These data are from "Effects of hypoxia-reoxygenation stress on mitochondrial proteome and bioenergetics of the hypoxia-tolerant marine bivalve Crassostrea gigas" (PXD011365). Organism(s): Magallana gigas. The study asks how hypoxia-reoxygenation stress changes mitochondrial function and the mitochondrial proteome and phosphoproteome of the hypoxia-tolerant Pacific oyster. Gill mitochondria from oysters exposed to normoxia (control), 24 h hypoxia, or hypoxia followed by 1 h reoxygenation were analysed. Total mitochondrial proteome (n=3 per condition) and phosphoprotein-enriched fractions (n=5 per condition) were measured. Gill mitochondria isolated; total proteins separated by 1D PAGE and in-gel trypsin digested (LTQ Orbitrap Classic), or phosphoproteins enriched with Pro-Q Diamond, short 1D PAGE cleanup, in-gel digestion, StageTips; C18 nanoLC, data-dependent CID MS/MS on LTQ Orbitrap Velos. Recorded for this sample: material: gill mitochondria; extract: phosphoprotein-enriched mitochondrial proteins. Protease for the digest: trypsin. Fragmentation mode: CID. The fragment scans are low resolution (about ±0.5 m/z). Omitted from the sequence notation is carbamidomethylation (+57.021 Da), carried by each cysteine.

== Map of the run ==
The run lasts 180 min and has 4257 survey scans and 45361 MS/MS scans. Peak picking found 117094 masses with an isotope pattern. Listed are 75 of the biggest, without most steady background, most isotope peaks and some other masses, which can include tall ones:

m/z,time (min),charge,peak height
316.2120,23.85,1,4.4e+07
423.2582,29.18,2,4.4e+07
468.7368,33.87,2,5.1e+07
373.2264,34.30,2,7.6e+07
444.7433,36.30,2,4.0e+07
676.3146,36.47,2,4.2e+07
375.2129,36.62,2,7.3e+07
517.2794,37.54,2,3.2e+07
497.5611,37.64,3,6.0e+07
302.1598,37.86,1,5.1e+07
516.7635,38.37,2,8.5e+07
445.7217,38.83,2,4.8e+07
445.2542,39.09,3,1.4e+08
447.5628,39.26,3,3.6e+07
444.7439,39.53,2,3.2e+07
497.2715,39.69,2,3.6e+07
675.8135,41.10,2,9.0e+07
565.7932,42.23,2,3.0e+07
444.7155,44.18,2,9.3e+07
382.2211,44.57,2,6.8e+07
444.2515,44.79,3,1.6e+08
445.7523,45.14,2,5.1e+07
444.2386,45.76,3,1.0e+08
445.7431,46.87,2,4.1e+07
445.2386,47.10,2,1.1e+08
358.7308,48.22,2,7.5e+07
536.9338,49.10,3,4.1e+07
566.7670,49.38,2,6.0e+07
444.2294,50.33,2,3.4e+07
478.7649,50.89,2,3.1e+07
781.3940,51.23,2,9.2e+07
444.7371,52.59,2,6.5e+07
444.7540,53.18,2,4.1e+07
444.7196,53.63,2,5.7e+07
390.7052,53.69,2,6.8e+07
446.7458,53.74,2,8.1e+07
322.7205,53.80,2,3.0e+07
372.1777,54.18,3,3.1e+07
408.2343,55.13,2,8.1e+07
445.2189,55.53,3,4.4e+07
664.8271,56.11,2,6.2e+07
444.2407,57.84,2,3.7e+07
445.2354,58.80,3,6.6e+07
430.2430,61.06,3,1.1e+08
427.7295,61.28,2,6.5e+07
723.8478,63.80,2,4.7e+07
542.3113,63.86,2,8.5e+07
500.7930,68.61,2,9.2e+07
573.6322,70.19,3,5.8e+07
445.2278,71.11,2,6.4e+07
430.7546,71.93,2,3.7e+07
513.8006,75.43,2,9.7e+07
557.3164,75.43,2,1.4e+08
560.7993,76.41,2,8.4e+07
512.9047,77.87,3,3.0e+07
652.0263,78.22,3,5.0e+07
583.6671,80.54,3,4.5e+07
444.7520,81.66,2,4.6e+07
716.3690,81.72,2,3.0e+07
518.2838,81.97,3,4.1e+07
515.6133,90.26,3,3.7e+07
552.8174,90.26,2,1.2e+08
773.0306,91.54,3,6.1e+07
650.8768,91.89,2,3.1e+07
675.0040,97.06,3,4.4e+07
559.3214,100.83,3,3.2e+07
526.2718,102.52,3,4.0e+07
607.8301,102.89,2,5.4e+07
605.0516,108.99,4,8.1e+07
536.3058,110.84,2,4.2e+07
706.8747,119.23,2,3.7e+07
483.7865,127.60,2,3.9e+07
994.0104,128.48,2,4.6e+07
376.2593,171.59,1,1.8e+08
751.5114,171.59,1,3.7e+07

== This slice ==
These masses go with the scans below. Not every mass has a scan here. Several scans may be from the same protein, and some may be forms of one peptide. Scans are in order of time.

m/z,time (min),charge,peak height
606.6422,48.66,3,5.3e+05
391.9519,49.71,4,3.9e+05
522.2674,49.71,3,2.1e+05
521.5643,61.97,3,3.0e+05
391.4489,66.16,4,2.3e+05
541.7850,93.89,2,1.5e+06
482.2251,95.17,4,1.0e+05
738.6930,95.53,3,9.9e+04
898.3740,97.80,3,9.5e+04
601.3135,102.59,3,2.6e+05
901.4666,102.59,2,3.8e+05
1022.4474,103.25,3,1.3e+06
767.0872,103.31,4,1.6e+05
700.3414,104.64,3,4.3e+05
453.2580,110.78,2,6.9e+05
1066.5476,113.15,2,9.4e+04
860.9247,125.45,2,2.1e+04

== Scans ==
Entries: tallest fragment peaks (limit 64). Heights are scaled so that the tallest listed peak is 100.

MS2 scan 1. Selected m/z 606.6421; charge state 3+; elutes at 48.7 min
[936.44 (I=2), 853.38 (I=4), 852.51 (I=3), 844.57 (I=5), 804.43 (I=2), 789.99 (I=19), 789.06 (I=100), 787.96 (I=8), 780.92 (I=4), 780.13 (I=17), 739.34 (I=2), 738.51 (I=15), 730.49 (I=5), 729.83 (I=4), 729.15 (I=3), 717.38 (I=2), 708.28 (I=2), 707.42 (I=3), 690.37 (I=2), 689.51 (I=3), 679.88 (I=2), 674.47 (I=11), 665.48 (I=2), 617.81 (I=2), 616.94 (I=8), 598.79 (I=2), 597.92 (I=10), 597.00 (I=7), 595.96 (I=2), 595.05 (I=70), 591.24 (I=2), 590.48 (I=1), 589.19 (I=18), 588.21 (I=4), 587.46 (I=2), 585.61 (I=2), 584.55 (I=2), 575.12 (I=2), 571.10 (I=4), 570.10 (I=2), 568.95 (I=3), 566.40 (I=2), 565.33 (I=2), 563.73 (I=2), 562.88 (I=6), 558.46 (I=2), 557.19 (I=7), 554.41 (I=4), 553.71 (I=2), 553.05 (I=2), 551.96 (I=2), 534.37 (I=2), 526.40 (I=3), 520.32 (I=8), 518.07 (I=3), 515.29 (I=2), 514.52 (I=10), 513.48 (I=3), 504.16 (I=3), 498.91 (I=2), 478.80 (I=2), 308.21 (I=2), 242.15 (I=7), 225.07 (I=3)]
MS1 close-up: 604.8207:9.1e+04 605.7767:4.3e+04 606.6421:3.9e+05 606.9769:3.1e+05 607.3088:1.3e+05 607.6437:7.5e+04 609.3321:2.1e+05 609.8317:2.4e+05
Labelled peaks: y5 (589.19) | y9^2 (514.52) | y10^2 +F (588.21) | y11^2 +G (616.94) | y12^2 +D (674.47) | y13^2 +Q (738.51) | y14^2 +T (789.06) | b2 +LQ (242.15) | b2-NH3 (225.07) | y14-H2O^2 or y14-NH3^2 (780.13)
Shortlist:
  LQTQDGFSHSQTTVIR: secure, 99%
From: procollagen-proline 4-dioxygenase (A0A8W8MV72, Magallana gigas)

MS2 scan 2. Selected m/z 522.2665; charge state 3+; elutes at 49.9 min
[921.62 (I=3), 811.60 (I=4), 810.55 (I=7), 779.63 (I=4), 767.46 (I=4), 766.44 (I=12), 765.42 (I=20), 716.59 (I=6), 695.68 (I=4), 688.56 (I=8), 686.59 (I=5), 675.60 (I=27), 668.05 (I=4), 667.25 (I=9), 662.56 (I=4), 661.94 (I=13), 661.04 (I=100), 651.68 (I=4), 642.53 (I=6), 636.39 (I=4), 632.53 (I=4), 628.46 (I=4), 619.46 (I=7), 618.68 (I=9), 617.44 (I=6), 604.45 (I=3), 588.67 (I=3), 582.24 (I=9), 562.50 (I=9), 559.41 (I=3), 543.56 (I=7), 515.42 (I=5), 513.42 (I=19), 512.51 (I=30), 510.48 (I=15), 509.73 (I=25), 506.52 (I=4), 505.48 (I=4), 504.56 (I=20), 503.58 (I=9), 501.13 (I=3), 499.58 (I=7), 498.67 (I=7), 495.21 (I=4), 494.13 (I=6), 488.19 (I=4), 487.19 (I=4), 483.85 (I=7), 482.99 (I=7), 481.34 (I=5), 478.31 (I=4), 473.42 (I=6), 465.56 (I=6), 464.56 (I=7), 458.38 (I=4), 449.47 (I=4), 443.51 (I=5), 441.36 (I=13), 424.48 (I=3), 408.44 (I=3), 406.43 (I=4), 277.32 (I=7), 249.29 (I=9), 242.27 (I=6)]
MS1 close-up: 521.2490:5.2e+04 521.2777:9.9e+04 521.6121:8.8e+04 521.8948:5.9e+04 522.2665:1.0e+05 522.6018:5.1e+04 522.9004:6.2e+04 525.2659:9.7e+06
Labelled peaks: y4 (473.42) | y5 +M (604.45) | y9^2 (562.50) | y10^2 +L (618.68) | y11^2 +L (675.60) | b10^2 (582.24)
Shortlist:
  SQLLHMHNMALNR: probable, 90%
From: GPR158/179 extracellular domain-containing protein (CGI_10027607, K1QLY8, Magallana gigas)

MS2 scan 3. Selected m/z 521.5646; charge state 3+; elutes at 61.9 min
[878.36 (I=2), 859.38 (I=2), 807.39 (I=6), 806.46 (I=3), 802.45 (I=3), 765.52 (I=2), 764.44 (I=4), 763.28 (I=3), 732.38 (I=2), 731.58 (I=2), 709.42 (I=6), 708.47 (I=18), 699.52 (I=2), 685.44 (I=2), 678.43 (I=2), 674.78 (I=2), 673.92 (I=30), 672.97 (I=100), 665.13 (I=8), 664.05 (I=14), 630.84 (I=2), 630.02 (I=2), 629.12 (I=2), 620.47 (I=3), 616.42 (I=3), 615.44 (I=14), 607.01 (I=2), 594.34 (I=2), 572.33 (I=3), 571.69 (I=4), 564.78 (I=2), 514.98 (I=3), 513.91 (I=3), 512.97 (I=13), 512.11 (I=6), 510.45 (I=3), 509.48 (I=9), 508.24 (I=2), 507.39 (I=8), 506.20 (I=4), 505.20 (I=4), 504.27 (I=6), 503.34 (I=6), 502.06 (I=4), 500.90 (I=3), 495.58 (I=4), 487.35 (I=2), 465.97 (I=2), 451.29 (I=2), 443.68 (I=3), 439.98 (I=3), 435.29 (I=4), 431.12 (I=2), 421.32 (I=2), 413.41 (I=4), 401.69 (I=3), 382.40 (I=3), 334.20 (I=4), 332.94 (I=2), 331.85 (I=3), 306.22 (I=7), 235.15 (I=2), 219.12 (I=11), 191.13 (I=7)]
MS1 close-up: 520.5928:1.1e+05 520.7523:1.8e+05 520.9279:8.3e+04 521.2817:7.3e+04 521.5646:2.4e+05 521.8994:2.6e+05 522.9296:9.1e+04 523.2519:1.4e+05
Labelled peaks: y3 +EMR (435.29) | y5 +YS (685.44) | y10^2 (615.44) | y11^2 +D (672.97) | y12^2 +A (708.47) | b2 +FA (219.12) | b3 +D (334.20) | b7 (763.28) | b7^2 (382.40) | b8 +D (878.36) | y4-H2O (504.27) | y11-H2O^2 (664.05) | a2 (191.13)
Shortlist:
  FADSVKDDYSEMR: secure, 99%
From: procollagen-proline 4-dioxygenase (A0A8W8MV72, Magallana gigas)

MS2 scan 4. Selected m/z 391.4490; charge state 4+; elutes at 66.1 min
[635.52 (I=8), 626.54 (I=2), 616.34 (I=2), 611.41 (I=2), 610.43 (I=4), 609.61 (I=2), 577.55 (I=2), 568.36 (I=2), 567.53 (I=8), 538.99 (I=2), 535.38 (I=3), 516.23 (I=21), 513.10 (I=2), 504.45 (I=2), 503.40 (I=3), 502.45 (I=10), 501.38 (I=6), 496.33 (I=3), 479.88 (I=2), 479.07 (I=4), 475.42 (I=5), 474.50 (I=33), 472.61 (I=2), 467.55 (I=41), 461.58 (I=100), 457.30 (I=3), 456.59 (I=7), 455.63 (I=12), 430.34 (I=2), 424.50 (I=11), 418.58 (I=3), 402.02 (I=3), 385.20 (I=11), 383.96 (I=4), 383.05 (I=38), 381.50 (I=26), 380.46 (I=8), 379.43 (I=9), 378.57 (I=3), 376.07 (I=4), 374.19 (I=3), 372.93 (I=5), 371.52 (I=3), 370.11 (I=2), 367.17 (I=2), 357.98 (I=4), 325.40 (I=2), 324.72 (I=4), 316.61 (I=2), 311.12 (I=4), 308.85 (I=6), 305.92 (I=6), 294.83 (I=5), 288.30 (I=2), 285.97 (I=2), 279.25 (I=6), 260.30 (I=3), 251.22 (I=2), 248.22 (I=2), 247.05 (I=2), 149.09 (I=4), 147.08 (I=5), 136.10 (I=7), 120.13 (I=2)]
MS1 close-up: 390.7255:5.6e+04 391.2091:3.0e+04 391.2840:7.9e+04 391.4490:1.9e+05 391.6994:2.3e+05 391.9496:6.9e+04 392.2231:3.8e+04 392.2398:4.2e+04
Labelled peaks: y1 +K (147.08) | y6^2 (381.50) | y7^2 +W (474.50) | y9^2 +GE (567.53) | y10^3 +H (424.50) | y11^3 +E (467.55) | b5 (616.34) | b10^2 (635.52) | F immonium (120.13)
Shortlist:
  YEHGEWLRPTFK: secure, 99%
From: GPR158/179 extracellular domain-containing protein (CGI_10027607, K1QLY8, Magallana gigas)

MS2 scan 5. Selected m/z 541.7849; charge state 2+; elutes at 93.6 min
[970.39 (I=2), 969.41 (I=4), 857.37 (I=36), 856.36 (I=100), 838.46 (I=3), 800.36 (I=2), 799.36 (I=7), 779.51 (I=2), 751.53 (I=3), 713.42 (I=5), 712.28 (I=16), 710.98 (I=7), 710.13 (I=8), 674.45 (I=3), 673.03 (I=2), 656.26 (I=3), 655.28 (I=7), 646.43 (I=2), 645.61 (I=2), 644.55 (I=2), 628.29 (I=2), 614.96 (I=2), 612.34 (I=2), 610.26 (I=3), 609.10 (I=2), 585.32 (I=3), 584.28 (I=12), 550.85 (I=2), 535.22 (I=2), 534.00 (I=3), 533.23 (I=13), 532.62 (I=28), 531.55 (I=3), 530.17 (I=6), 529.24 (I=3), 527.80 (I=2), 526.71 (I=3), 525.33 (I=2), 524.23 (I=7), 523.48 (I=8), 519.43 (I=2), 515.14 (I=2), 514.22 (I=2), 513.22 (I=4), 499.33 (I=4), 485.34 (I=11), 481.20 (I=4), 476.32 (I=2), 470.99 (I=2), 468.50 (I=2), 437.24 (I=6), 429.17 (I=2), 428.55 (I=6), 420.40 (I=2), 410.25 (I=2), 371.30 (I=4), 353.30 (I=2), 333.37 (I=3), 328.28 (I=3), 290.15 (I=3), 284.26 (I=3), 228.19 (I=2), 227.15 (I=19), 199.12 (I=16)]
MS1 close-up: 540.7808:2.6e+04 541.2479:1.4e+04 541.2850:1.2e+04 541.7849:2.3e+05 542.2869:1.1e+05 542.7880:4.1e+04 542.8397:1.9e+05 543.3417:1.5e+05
Labelled peaks: y2 +DR (290.15) | y3 +F (437.24) | y4 +F (584.28) | y5 +A (655.28) | y6 +G (712.28) | y7 +S (799.36) | y8 +G (856.36) | y9 +L (969.41) | y9^2 (485.34) | b2 +IL (227.15) | b3 +G (284.26) | b4 +S (371.30) | b6 +GA (499.33) | b7 +F (646.43) | y8-H2O (838.46) | b4-H2O (353.30) | b5-H2O (410.25) | b6-H2O (481.20) | b7-H2O (628.29) | a2 (199.12) | precursor-H2O^2 (532.62) | y4 iso1 (585.32) | y5 iso1 (656.26) | y6 iso1 (713.42) | y7 iso1 (800.36) | y8 iso1 (857.37) | y9 iso1 (970.39)
Shortlist:
  ILGSGAFFDR: secure, 99%
From: GPR158/179 extracellular domain-containing protein (CGI_10027607, K1QLY8, Magallana gigas)

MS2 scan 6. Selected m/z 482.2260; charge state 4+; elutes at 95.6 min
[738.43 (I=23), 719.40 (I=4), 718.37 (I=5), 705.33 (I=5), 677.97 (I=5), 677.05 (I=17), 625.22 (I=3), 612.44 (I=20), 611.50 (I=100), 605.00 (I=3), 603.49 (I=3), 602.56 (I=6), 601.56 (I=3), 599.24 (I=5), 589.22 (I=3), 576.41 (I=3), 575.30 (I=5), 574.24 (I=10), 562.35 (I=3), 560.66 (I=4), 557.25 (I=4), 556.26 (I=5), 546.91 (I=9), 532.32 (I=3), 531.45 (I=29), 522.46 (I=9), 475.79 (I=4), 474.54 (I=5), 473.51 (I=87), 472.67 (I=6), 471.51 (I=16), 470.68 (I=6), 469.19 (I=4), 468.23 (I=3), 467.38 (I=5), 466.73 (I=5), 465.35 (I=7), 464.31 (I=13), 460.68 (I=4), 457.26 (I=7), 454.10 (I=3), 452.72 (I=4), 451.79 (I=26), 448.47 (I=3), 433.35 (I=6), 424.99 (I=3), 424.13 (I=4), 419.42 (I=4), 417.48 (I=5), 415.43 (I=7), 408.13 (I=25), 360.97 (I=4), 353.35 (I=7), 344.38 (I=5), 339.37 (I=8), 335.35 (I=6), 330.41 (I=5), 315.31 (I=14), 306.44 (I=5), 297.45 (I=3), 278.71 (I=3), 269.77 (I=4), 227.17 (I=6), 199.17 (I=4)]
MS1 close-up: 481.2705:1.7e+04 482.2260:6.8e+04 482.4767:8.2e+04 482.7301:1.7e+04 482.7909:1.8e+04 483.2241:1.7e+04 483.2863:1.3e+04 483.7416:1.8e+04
Labelled peaks: y9^2 (531.45) | y10^2 +C (611.50) | y10^3 (408.13) | y11^2 +M (677.05) | y11^3 (451.79) | b4 (473.51) | b5 +T (574.24) | b6 +M (705.33) | y9-H2O^2 (522.46) | b4 iso1 (474.54) | b5 iso1 (575.30)
Shortlist:
  CKPSTMCEVIHGFGFR: secure, 99%
From: GPR158/179 extracellular domain-containing protein (CGI_10027607, K1QLY8, Magallana gigas)

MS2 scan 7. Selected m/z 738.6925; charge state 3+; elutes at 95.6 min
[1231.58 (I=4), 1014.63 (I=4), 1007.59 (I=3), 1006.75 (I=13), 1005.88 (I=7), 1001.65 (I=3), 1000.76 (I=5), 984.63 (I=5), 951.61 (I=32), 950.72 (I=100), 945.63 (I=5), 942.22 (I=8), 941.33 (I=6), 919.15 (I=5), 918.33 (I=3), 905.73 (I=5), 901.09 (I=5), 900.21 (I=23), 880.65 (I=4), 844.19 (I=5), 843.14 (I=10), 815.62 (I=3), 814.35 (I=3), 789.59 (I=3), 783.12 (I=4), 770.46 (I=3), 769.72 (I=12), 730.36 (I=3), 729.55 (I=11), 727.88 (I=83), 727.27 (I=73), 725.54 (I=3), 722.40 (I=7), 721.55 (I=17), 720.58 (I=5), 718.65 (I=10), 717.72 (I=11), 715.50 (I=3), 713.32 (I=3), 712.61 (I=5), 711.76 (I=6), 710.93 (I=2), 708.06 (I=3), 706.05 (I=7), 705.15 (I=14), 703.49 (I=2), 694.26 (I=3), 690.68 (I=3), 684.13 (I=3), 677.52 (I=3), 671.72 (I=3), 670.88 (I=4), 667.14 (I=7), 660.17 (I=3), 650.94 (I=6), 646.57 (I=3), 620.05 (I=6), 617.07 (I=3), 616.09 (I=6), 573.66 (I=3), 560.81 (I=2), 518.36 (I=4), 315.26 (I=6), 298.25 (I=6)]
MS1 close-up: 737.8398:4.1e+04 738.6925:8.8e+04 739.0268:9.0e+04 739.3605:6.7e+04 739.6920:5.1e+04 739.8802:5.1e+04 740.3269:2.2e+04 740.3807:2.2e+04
Labelled peaks: y4 (518.36) | y10^2 (620.05) | y12^2 +GL (705.15) | y13^2 +E (769.72) | y14^2 +F (843.14) | y15^2 +N (900.21) | y16^2 +T (950.72) | y17^2 +Q (1014.63) | b2 +WQ (315.26)
Shortlist:
  WQTNFEGLEQYTAKPM[Oxidation]VR: secure, 99%
From: GPR158/179 extracellular domain-containing protein (CGI_10027607, K1QLY8, Magallana gigas)

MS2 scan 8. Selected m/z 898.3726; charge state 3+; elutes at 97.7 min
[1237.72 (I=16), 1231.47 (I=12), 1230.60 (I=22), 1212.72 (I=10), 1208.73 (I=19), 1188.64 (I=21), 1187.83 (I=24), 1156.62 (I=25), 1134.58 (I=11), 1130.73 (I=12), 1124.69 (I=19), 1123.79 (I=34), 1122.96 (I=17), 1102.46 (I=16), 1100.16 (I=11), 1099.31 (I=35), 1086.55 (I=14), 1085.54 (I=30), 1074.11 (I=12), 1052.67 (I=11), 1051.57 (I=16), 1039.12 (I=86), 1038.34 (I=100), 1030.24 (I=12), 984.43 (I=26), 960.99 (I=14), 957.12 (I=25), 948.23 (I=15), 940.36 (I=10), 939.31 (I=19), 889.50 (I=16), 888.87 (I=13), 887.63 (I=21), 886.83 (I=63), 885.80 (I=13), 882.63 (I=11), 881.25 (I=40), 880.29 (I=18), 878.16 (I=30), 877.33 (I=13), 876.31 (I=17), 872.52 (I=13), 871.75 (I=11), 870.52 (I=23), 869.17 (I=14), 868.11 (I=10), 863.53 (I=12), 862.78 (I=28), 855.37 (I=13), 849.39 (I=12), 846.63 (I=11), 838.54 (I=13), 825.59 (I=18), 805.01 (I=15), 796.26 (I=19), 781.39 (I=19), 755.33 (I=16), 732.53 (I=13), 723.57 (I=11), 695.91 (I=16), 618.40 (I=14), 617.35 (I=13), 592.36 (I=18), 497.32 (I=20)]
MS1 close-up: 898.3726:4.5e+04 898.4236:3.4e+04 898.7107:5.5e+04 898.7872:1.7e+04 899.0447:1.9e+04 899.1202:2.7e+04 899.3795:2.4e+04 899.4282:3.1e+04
Labelled peaks: y6 (592.36) | y7 +Y (755.33) | y8 +D (870.52) | y9 +N (984.43) | y10 +T (1085.54) | y11 +A (1156.62) | y13^2 +CF (732.53) | y15^2 +YQ (878.16) | y17^2 +GT (957.12) | y18^2 +Y (1038.34) | b6 (781.39) | b9 +GTY (1102.46) | b11^2 +QC (695.91) | b13^2 +FA (805.01) | b14^2 +T (855.37) | b17^2 +NDY (1051.57) | b19^2 +GT (1130.73) | b10 or b21^2 (1230.60) | y10 iso1 (1086.55)
Shortlist:
  MQNEDYGTYQCFATNDYGTSLSK: favoured, 65%
  MQNEDYGTYQCFATNDYGTSISK: outside chance, 35%
From: Ig-like domain-containing protein (A0A8W8N9Q6, Magallana gigas)

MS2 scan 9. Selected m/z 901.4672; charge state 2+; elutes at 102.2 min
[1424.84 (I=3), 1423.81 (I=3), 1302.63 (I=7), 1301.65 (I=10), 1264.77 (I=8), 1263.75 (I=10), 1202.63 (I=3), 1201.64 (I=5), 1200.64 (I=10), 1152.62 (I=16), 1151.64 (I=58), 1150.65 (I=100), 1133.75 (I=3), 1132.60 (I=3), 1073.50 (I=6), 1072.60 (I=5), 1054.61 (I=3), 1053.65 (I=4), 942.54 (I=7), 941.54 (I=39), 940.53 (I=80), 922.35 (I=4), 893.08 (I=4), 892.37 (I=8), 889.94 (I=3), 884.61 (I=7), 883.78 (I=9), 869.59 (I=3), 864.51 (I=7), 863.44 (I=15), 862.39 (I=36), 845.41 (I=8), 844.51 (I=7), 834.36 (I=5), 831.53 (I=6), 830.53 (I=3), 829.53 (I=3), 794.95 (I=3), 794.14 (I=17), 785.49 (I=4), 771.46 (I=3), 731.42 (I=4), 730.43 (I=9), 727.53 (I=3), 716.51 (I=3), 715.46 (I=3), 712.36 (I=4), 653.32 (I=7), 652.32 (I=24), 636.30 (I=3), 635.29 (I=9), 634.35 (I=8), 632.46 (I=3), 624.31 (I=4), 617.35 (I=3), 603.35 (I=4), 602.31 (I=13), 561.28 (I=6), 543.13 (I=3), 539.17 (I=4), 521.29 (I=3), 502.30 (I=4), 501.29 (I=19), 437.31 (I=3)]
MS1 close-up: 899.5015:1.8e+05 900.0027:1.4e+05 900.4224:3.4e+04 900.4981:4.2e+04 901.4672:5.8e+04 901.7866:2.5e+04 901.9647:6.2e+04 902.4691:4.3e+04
Labelled peaks: y4 (501.29) | y5 +T (602.31) | y6 +Q (730.43) | y8 +PL (940.53) | y9 +L (1053.65) | y10 +P (1150.65) | y11 +L (1263.75) | y11^2 (632.46) | y12 +C (1423.81) | y13^2 +Y (794.14) | b4 (539.17) | b5 +L (652.32) | b7 +PL (862.39) | b9 +PL (1072.60) | b10 +Q (1200.64) | b11 +T (1301.65) | y10-H2O (1132.60) | b4-H2O (521.29) | b5-H2O (634.35) | b5-NH3 (635.29) | b7-H2O (844.51) | b7-NH3 (845.41) | a5 (624.31) | precursor-H2O^2 (892.37) | y4 iso1 (502.30) | y5 iso1 (603.35) | b5-NH3 iso1 (636.30) | b5 iso1 (653.32) | b7 iso1 (863.44) | y8 iso1 (941.54) | y10 iso1 (1151.64) | b10 iso1 (1201.64) | y11 iso1 (1264.77) | b11 iso1 (1302.63)
Shortlist:
  SQYCLPLPLQTPTQR: secure, 99%
From: GPR158/179 extracellular domain-containing protein (CGI_10027607, K1QLY8, Magallana gigas)

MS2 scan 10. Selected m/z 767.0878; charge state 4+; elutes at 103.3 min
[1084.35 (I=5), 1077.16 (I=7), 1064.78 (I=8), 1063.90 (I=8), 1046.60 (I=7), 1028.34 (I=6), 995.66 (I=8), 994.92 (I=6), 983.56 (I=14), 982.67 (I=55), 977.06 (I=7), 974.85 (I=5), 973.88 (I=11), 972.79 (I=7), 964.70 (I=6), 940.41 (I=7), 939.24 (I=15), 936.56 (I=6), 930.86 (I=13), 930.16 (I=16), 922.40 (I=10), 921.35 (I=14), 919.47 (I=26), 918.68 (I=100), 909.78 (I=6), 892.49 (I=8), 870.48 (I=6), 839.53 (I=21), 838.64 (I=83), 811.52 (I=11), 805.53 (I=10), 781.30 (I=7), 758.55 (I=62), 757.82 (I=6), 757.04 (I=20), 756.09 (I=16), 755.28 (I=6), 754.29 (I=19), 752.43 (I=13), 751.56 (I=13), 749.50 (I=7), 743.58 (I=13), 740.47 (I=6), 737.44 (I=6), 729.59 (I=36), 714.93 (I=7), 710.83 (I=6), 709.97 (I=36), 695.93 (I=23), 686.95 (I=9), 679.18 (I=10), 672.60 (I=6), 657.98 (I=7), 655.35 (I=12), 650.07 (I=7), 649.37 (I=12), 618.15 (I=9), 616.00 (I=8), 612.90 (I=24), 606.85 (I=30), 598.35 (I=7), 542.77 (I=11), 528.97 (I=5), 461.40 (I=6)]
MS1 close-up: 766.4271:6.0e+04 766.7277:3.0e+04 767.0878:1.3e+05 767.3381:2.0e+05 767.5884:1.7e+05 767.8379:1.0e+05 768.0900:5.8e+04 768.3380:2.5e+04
Labelled peaks: y9 (964.70) | y12^2 +NDY (679.18) | y13^2 +T (729.59) | y16^2 +CFA (918.68) | y17^2 +Q (982.67) | y18^3 +Y (709.97) | b7 or y15^2 (838.64)
Shortlist:
  MQNEDYGTYQCFATNDYGTSLSKPFK: probable, 85%
  MQNEDYGTYQCFATNDYGTSISKPFK: outside chance, 5%
From: Ig-like domain-containing protein (A0A8W8N9Q6, Magallana gigas)

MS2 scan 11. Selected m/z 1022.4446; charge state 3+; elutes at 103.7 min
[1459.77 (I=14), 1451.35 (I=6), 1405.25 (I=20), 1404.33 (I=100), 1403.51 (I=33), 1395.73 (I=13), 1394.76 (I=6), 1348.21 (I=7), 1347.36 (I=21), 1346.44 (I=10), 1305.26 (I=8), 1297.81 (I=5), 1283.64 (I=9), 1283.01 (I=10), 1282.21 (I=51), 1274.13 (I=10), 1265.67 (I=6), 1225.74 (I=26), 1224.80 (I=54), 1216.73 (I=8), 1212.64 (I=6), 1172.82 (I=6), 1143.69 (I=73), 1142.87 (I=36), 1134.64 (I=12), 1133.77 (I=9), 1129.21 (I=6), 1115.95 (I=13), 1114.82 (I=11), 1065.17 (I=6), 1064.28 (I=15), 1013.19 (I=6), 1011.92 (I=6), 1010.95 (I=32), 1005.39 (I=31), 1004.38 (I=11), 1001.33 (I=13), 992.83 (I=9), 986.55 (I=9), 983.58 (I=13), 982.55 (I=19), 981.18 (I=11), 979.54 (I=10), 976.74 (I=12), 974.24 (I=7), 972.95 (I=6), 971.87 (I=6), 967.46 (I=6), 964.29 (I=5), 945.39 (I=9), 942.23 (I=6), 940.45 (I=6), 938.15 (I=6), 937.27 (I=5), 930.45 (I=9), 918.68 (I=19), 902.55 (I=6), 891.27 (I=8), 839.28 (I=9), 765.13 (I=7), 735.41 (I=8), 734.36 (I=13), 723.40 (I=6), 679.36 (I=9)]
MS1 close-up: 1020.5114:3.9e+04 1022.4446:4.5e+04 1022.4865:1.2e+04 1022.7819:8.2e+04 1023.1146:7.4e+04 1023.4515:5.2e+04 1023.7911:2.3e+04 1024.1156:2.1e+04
Labelled peaks: y14^2 (765.13) | y16^2 +CF (918.68) | y17^2 +Q (982.55) | y18^2 +Y (1064.28) | y19^2 +T (1114.82) | y20^2 +G (1142.87) | y21^2 +Y (1224.80) | y22^2 +D (1282.21) | y23^2 +E (1346.44) | y24^2 +N (1403.51) | b22^2 (1274.13)
Shortlist:
  MQNEDYGTYQCFATNDYGTSLSKPFK: probable, 85%
  MQNEDYGTYQCFATNDYGTSISKPFK: outside chance, 5%
From: Ig-like domain-containing protein (A0A8W8N9Q6, Magallana gigas)

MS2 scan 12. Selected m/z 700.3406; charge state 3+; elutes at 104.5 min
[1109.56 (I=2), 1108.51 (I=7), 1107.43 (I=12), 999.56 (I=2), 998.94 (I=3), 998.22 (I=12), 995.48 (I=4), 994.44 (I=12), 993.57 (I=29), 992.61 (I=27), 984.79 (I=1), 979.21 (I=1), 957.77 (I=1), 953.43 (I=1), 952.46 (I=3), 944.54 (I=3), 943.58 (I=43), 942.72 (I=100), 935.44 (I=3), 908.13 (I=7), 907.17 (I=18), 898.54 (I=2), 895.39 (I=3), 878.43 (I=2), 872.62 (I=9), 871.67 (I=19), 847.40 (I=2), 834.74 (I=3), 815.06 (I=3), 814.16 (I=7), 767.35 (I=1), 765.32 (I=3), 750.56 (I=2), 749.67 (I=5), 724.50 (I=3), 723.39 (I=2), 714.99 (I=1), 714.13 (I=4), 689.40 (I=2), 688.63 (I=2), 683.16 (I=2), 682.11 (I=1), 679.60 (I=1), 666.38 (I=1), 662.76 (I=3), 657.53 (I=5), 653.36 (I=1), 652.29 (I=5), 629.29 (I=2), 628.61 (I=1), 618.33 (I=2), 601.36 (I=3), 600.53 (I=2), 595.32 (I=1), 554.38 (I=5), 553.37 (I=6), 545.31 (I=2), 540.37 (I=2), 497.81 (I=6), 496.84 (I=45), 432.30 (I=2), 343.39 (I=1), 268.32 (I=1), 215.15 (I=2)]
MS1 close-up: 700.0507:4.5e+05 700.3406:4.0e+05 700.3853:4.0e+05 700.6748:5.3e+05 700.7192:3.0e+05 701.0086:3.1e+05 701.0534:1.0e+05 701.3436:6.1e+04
Labelled peaks: y4 (432.30) | y6 +GY (652.29) | y9 +GDA (895.39) | y10 +P (992.61) | y10^2 (496.84) | y11^2 +L (553.37) | y17^2 (935.44) | y18^2 +K (999.56) | b9 (1107.43) | b13^2 (724.50) | b17^2 (898.54) | y6 iso1 (653.36) | b9 iso1 (1108.51)
Shortlist:
  TKPDYELFLPGDAGYGAER: secure, 99%
From: GPR158/179 extracellular domain-containing protein (CGI_10027607, K1QLY8, Magallana gigas)

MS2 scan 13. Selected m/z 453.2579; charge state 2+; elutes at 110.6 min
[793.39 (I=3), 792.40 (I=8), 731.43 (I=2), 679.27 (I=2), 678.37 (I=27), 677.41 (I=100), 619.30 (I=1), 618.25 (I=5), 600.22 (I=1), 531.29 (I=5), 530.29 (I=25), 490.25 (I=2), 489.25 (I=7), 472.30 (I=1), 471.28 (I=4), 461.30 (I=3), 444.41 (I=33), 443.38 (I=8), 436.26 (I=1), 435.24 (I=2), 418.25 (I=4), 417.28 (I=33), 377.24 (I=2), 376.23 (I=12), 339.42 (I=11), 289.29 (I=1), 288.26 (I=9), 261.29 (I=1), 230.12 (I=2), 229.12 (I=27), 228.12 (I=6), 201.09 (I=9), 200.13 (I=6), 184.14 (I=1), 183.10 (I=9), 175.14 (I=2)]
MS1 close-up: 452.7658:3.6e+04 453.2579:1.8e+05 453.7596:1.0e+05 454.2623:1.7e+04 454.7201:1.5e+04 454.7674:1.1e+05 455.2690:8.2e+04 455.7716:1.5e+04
Labelled peaks: y1 +R (175.14) | y2 +L (288.26) | y3 +E (417.28) | y4 +L (530.29) | y5 +F (677.41) | y5^2 (339.42) | y6 +D (792.40) | b2 +LD (229.12) | b3 +F (376.23) | b4 +L (489.25) | b5 +E (618.25) | b6 +L (731.43) | b4-H2O (471.28) | a2 (201.09) | a4 (461.30) | precursor-H2O^2 (444.41) | b3 iso1 (377.24) | y3 iso1 (418.25) | b4-H2O iso1 (472.30) | b4 iso1 (490.25) | y4 iso1 (531.29) | b5 iso1 (619.30) | y5 iso1 (678.37) | y6 iso1 (793.39)
Shortlist:
  LDFLELR: secure, 99%
From: GPR158/179 extracellular domain-containing protein (CGI_10027607, K1QLY8, Magallana gigas)

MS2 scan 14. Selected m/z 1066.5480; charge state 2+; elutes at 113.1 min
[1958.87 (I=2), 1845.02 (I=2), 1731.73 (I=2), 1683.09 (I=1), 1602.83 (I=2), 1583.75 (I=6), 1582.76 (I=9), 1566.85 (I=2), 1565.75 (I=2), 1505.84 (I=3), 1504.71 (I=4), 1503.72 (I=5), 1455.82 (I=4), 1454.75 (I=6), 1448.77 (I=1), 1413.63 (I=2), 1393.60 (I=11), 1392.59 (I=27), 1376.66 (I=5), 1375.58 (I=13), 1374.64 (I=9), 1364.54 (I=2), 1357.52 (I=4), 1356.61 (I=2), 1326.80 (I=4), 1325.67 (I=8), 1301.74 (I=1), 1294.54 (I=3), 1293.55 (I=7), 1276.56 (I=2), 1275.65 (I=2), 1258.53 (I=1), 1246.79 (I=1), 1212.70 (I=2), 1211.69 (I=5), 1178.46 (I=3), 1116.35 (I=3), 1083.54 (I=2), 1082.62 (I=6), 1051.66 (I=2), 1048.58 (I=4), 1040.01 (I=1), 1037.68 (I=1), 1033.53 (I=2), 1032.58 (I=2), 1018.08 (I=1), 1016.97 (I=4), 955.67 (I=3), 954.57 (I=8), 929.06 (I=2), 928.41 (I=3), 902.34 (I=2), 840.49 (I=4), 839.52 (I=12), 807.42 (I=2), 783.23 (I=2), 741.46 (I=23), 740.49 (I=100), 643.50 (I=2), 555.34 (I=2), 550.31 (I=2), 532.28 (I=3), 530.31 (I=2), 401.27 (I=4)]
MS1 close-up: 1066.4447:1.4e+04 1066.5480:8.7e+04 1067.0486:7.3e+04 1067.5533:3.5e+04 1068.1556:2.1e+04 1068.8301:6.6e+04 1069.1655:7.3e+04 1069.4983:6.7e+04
Labelled peaks: y3 +ILR (401.27) | y4 +E (530.31) | y6 +PL (740.49) | y7 +V (839.52) | y8 +D (954.57) | y9 +Q (1082.62) | y10 +E (1211.69) | y11 +N (1325.67) | y12 +E (1454.75) | y13 +Q (1582.76) | y16^2 +SSV (928.41) | b5 (550.31) | b7 +QE (807.42) | b10 +NEQ (1178.46) | b11 +D (1293.55) | b12 +V (1392.59) | y13-NH3 (1565.75) | b5-H2O (532.28) | b9-NH3 (1033.53) | b12-H2O (1374.64) | b12-NH3 (1375.58) | y6 iso1 (741.46) | y7 iso1 (840.49) | y8 iso1 (955.67) | y9 iso1 (1083.54) | y10 iso1 (1212.70) | b11 iso1 (1294.54) | y11 iso1 (1326.80) | b12-NH3 iso1 (1376.66) | b12 iso1 (1393.60) | y12 iso1 (1455.82) | y13-NH3 iso1 (1566.85) | y13 iso1 (1583.75)
Shortlist:
  YISSVQENEQDVPLEILR: secure, 99%
From: procollagen-proline 4-dioxygenase (A0A8W8MV72, Magallana gigas)

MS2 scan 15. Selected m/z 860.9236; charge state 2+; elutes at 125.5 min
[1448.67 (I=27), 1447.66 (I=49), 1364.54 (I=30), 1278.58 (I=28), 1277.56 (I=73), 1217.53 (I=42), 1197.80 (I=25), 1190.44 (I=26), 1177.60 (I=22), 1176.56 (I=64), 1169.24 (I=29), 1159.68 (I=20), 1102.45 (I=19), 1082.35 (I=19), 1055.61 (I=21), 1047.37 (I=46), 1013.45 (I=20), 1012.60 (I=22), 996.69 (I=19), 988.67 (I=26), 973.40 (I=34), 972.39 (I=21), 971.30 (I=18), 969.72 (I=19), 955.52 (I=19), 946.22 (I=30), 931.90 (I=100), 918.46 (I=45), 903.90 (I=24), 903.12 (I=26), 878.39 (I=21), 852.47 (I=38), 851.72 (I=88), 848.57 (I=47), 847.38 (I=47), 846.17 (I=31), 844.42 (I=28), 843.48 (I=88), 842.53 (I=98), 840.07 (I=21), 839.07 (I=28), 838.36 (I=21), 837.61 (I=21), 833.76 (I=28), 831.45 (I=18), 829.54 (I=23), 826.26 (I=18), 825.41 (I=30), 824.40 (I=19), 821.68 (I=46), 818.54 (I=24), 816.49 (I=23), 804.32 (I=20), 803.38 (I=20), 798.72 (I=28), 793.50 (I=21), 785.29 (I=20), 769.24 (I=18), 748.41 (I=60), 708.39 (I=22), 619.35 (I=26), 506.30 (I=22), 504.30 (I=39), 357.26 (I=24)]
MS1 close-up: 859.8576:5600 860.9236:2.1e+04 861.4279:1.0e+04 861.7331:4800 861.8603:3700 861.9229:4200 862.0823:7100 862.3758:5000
Labelled peaks: -
Shortlist: no confident match

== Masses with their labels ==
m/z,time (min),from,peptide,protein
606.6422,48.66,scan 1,LQTQDGFSHSQTTVIR,procollagen-proline 4-dioxygenase (A0A8W8MV72)
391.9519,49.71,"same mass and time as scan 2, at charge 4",SQLLHMHNMALNR,GPR158/179 extracellular domain-containing protein (K1QLY8)
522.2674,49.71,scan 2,SQLLHMHNMALNR,GPR158/179 extracellular domain-containing protein (K1QLY8)
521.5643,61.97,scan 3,FADSVKDDYSEMR,procollagen-proline 4-dioxygenase (A0A8W8MV72)
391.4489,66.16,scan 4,YEHGEWLRPTFK,GPR158/179 extracellular domain-containing protein (K1QLY8)
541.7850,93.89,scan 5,ILGSGAFFDR,GPR158/179 extracellular domain-containing protein (K1QLY8)
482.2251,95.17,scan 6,CKPSTMCEVIHGFGFR,GPR158/179 extracellular domain-containing protein (K1QLY8)
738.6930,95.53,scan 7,WQTNFEGLEQYTAKPM[Oxidation]VR,GPR158/179 extracellular domain-containing protein (K1QLY8)
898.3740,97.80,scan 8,MQNEDYGTYQCFATNDYGTSLSK (I or L uncertain),Ig-like domain-containing protein (A0A8W8N9Q6)
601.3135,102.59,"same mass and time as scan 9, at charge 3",SQYCLPLPLQTPTQR,GPR158/179 extracellular domain-containing protein (K1QLY8)
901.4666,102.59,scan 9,SQYCLPLPLQTPTQR,GPR158/179 extracellular domain-containing protein (K1QLY8)
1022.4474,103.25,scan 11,MQNEDYGTYQCFATNDYGTSLSKPFK,Ig-like domain-containing protein (A0A8W8N9Q6)
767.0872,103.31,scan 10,MQNEDYGTYQCFATNDYGTSLSKPFK,Ig-like domain-containing protein (A0A8W8N9Q6)
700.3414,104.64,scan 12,TKPDYELFLPGDAGYGAER,GPR158/179 extracellular domain-containing protein (K1QLY8)
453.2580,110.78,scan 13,LDFLELR,GPR158/179 extracellular domain-containing protein (K1QLY8)
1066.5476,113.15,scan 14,YISSVQENEQDVPLEILR,procollagen-proline 4-dioxygenase (A0A8W8MV72)
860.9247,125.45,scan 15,unlabelled,-

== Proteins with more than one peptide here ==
- Scans 1, 3 and 14: 3 peptides of procollagen-proline 4-dioxygenase (A0A8W8MV72, Magallana gigas). These scans cover residues 42-59, 182-194 and 203-218 of its 546 residues.
- Scans 2, 4, 5, 6, 7, 9, 12 and 13: 8 peptides of GPR158/179 extracellular domain-containing protein (CGI_10027607, K1QLY8, Magallana gigas). These scans cover residues 84-96, 355-370, 541-559, 616-625, 693-710, 733-744, 782-788 and 810-824 of its 901 residues.
- Scans 8, 10 and 11: 2 peptides of Ig-like domain-containing protein (A0A8W8N9Q6, Magallana gigas). These scans cover residues 91-116 of its 534 residues.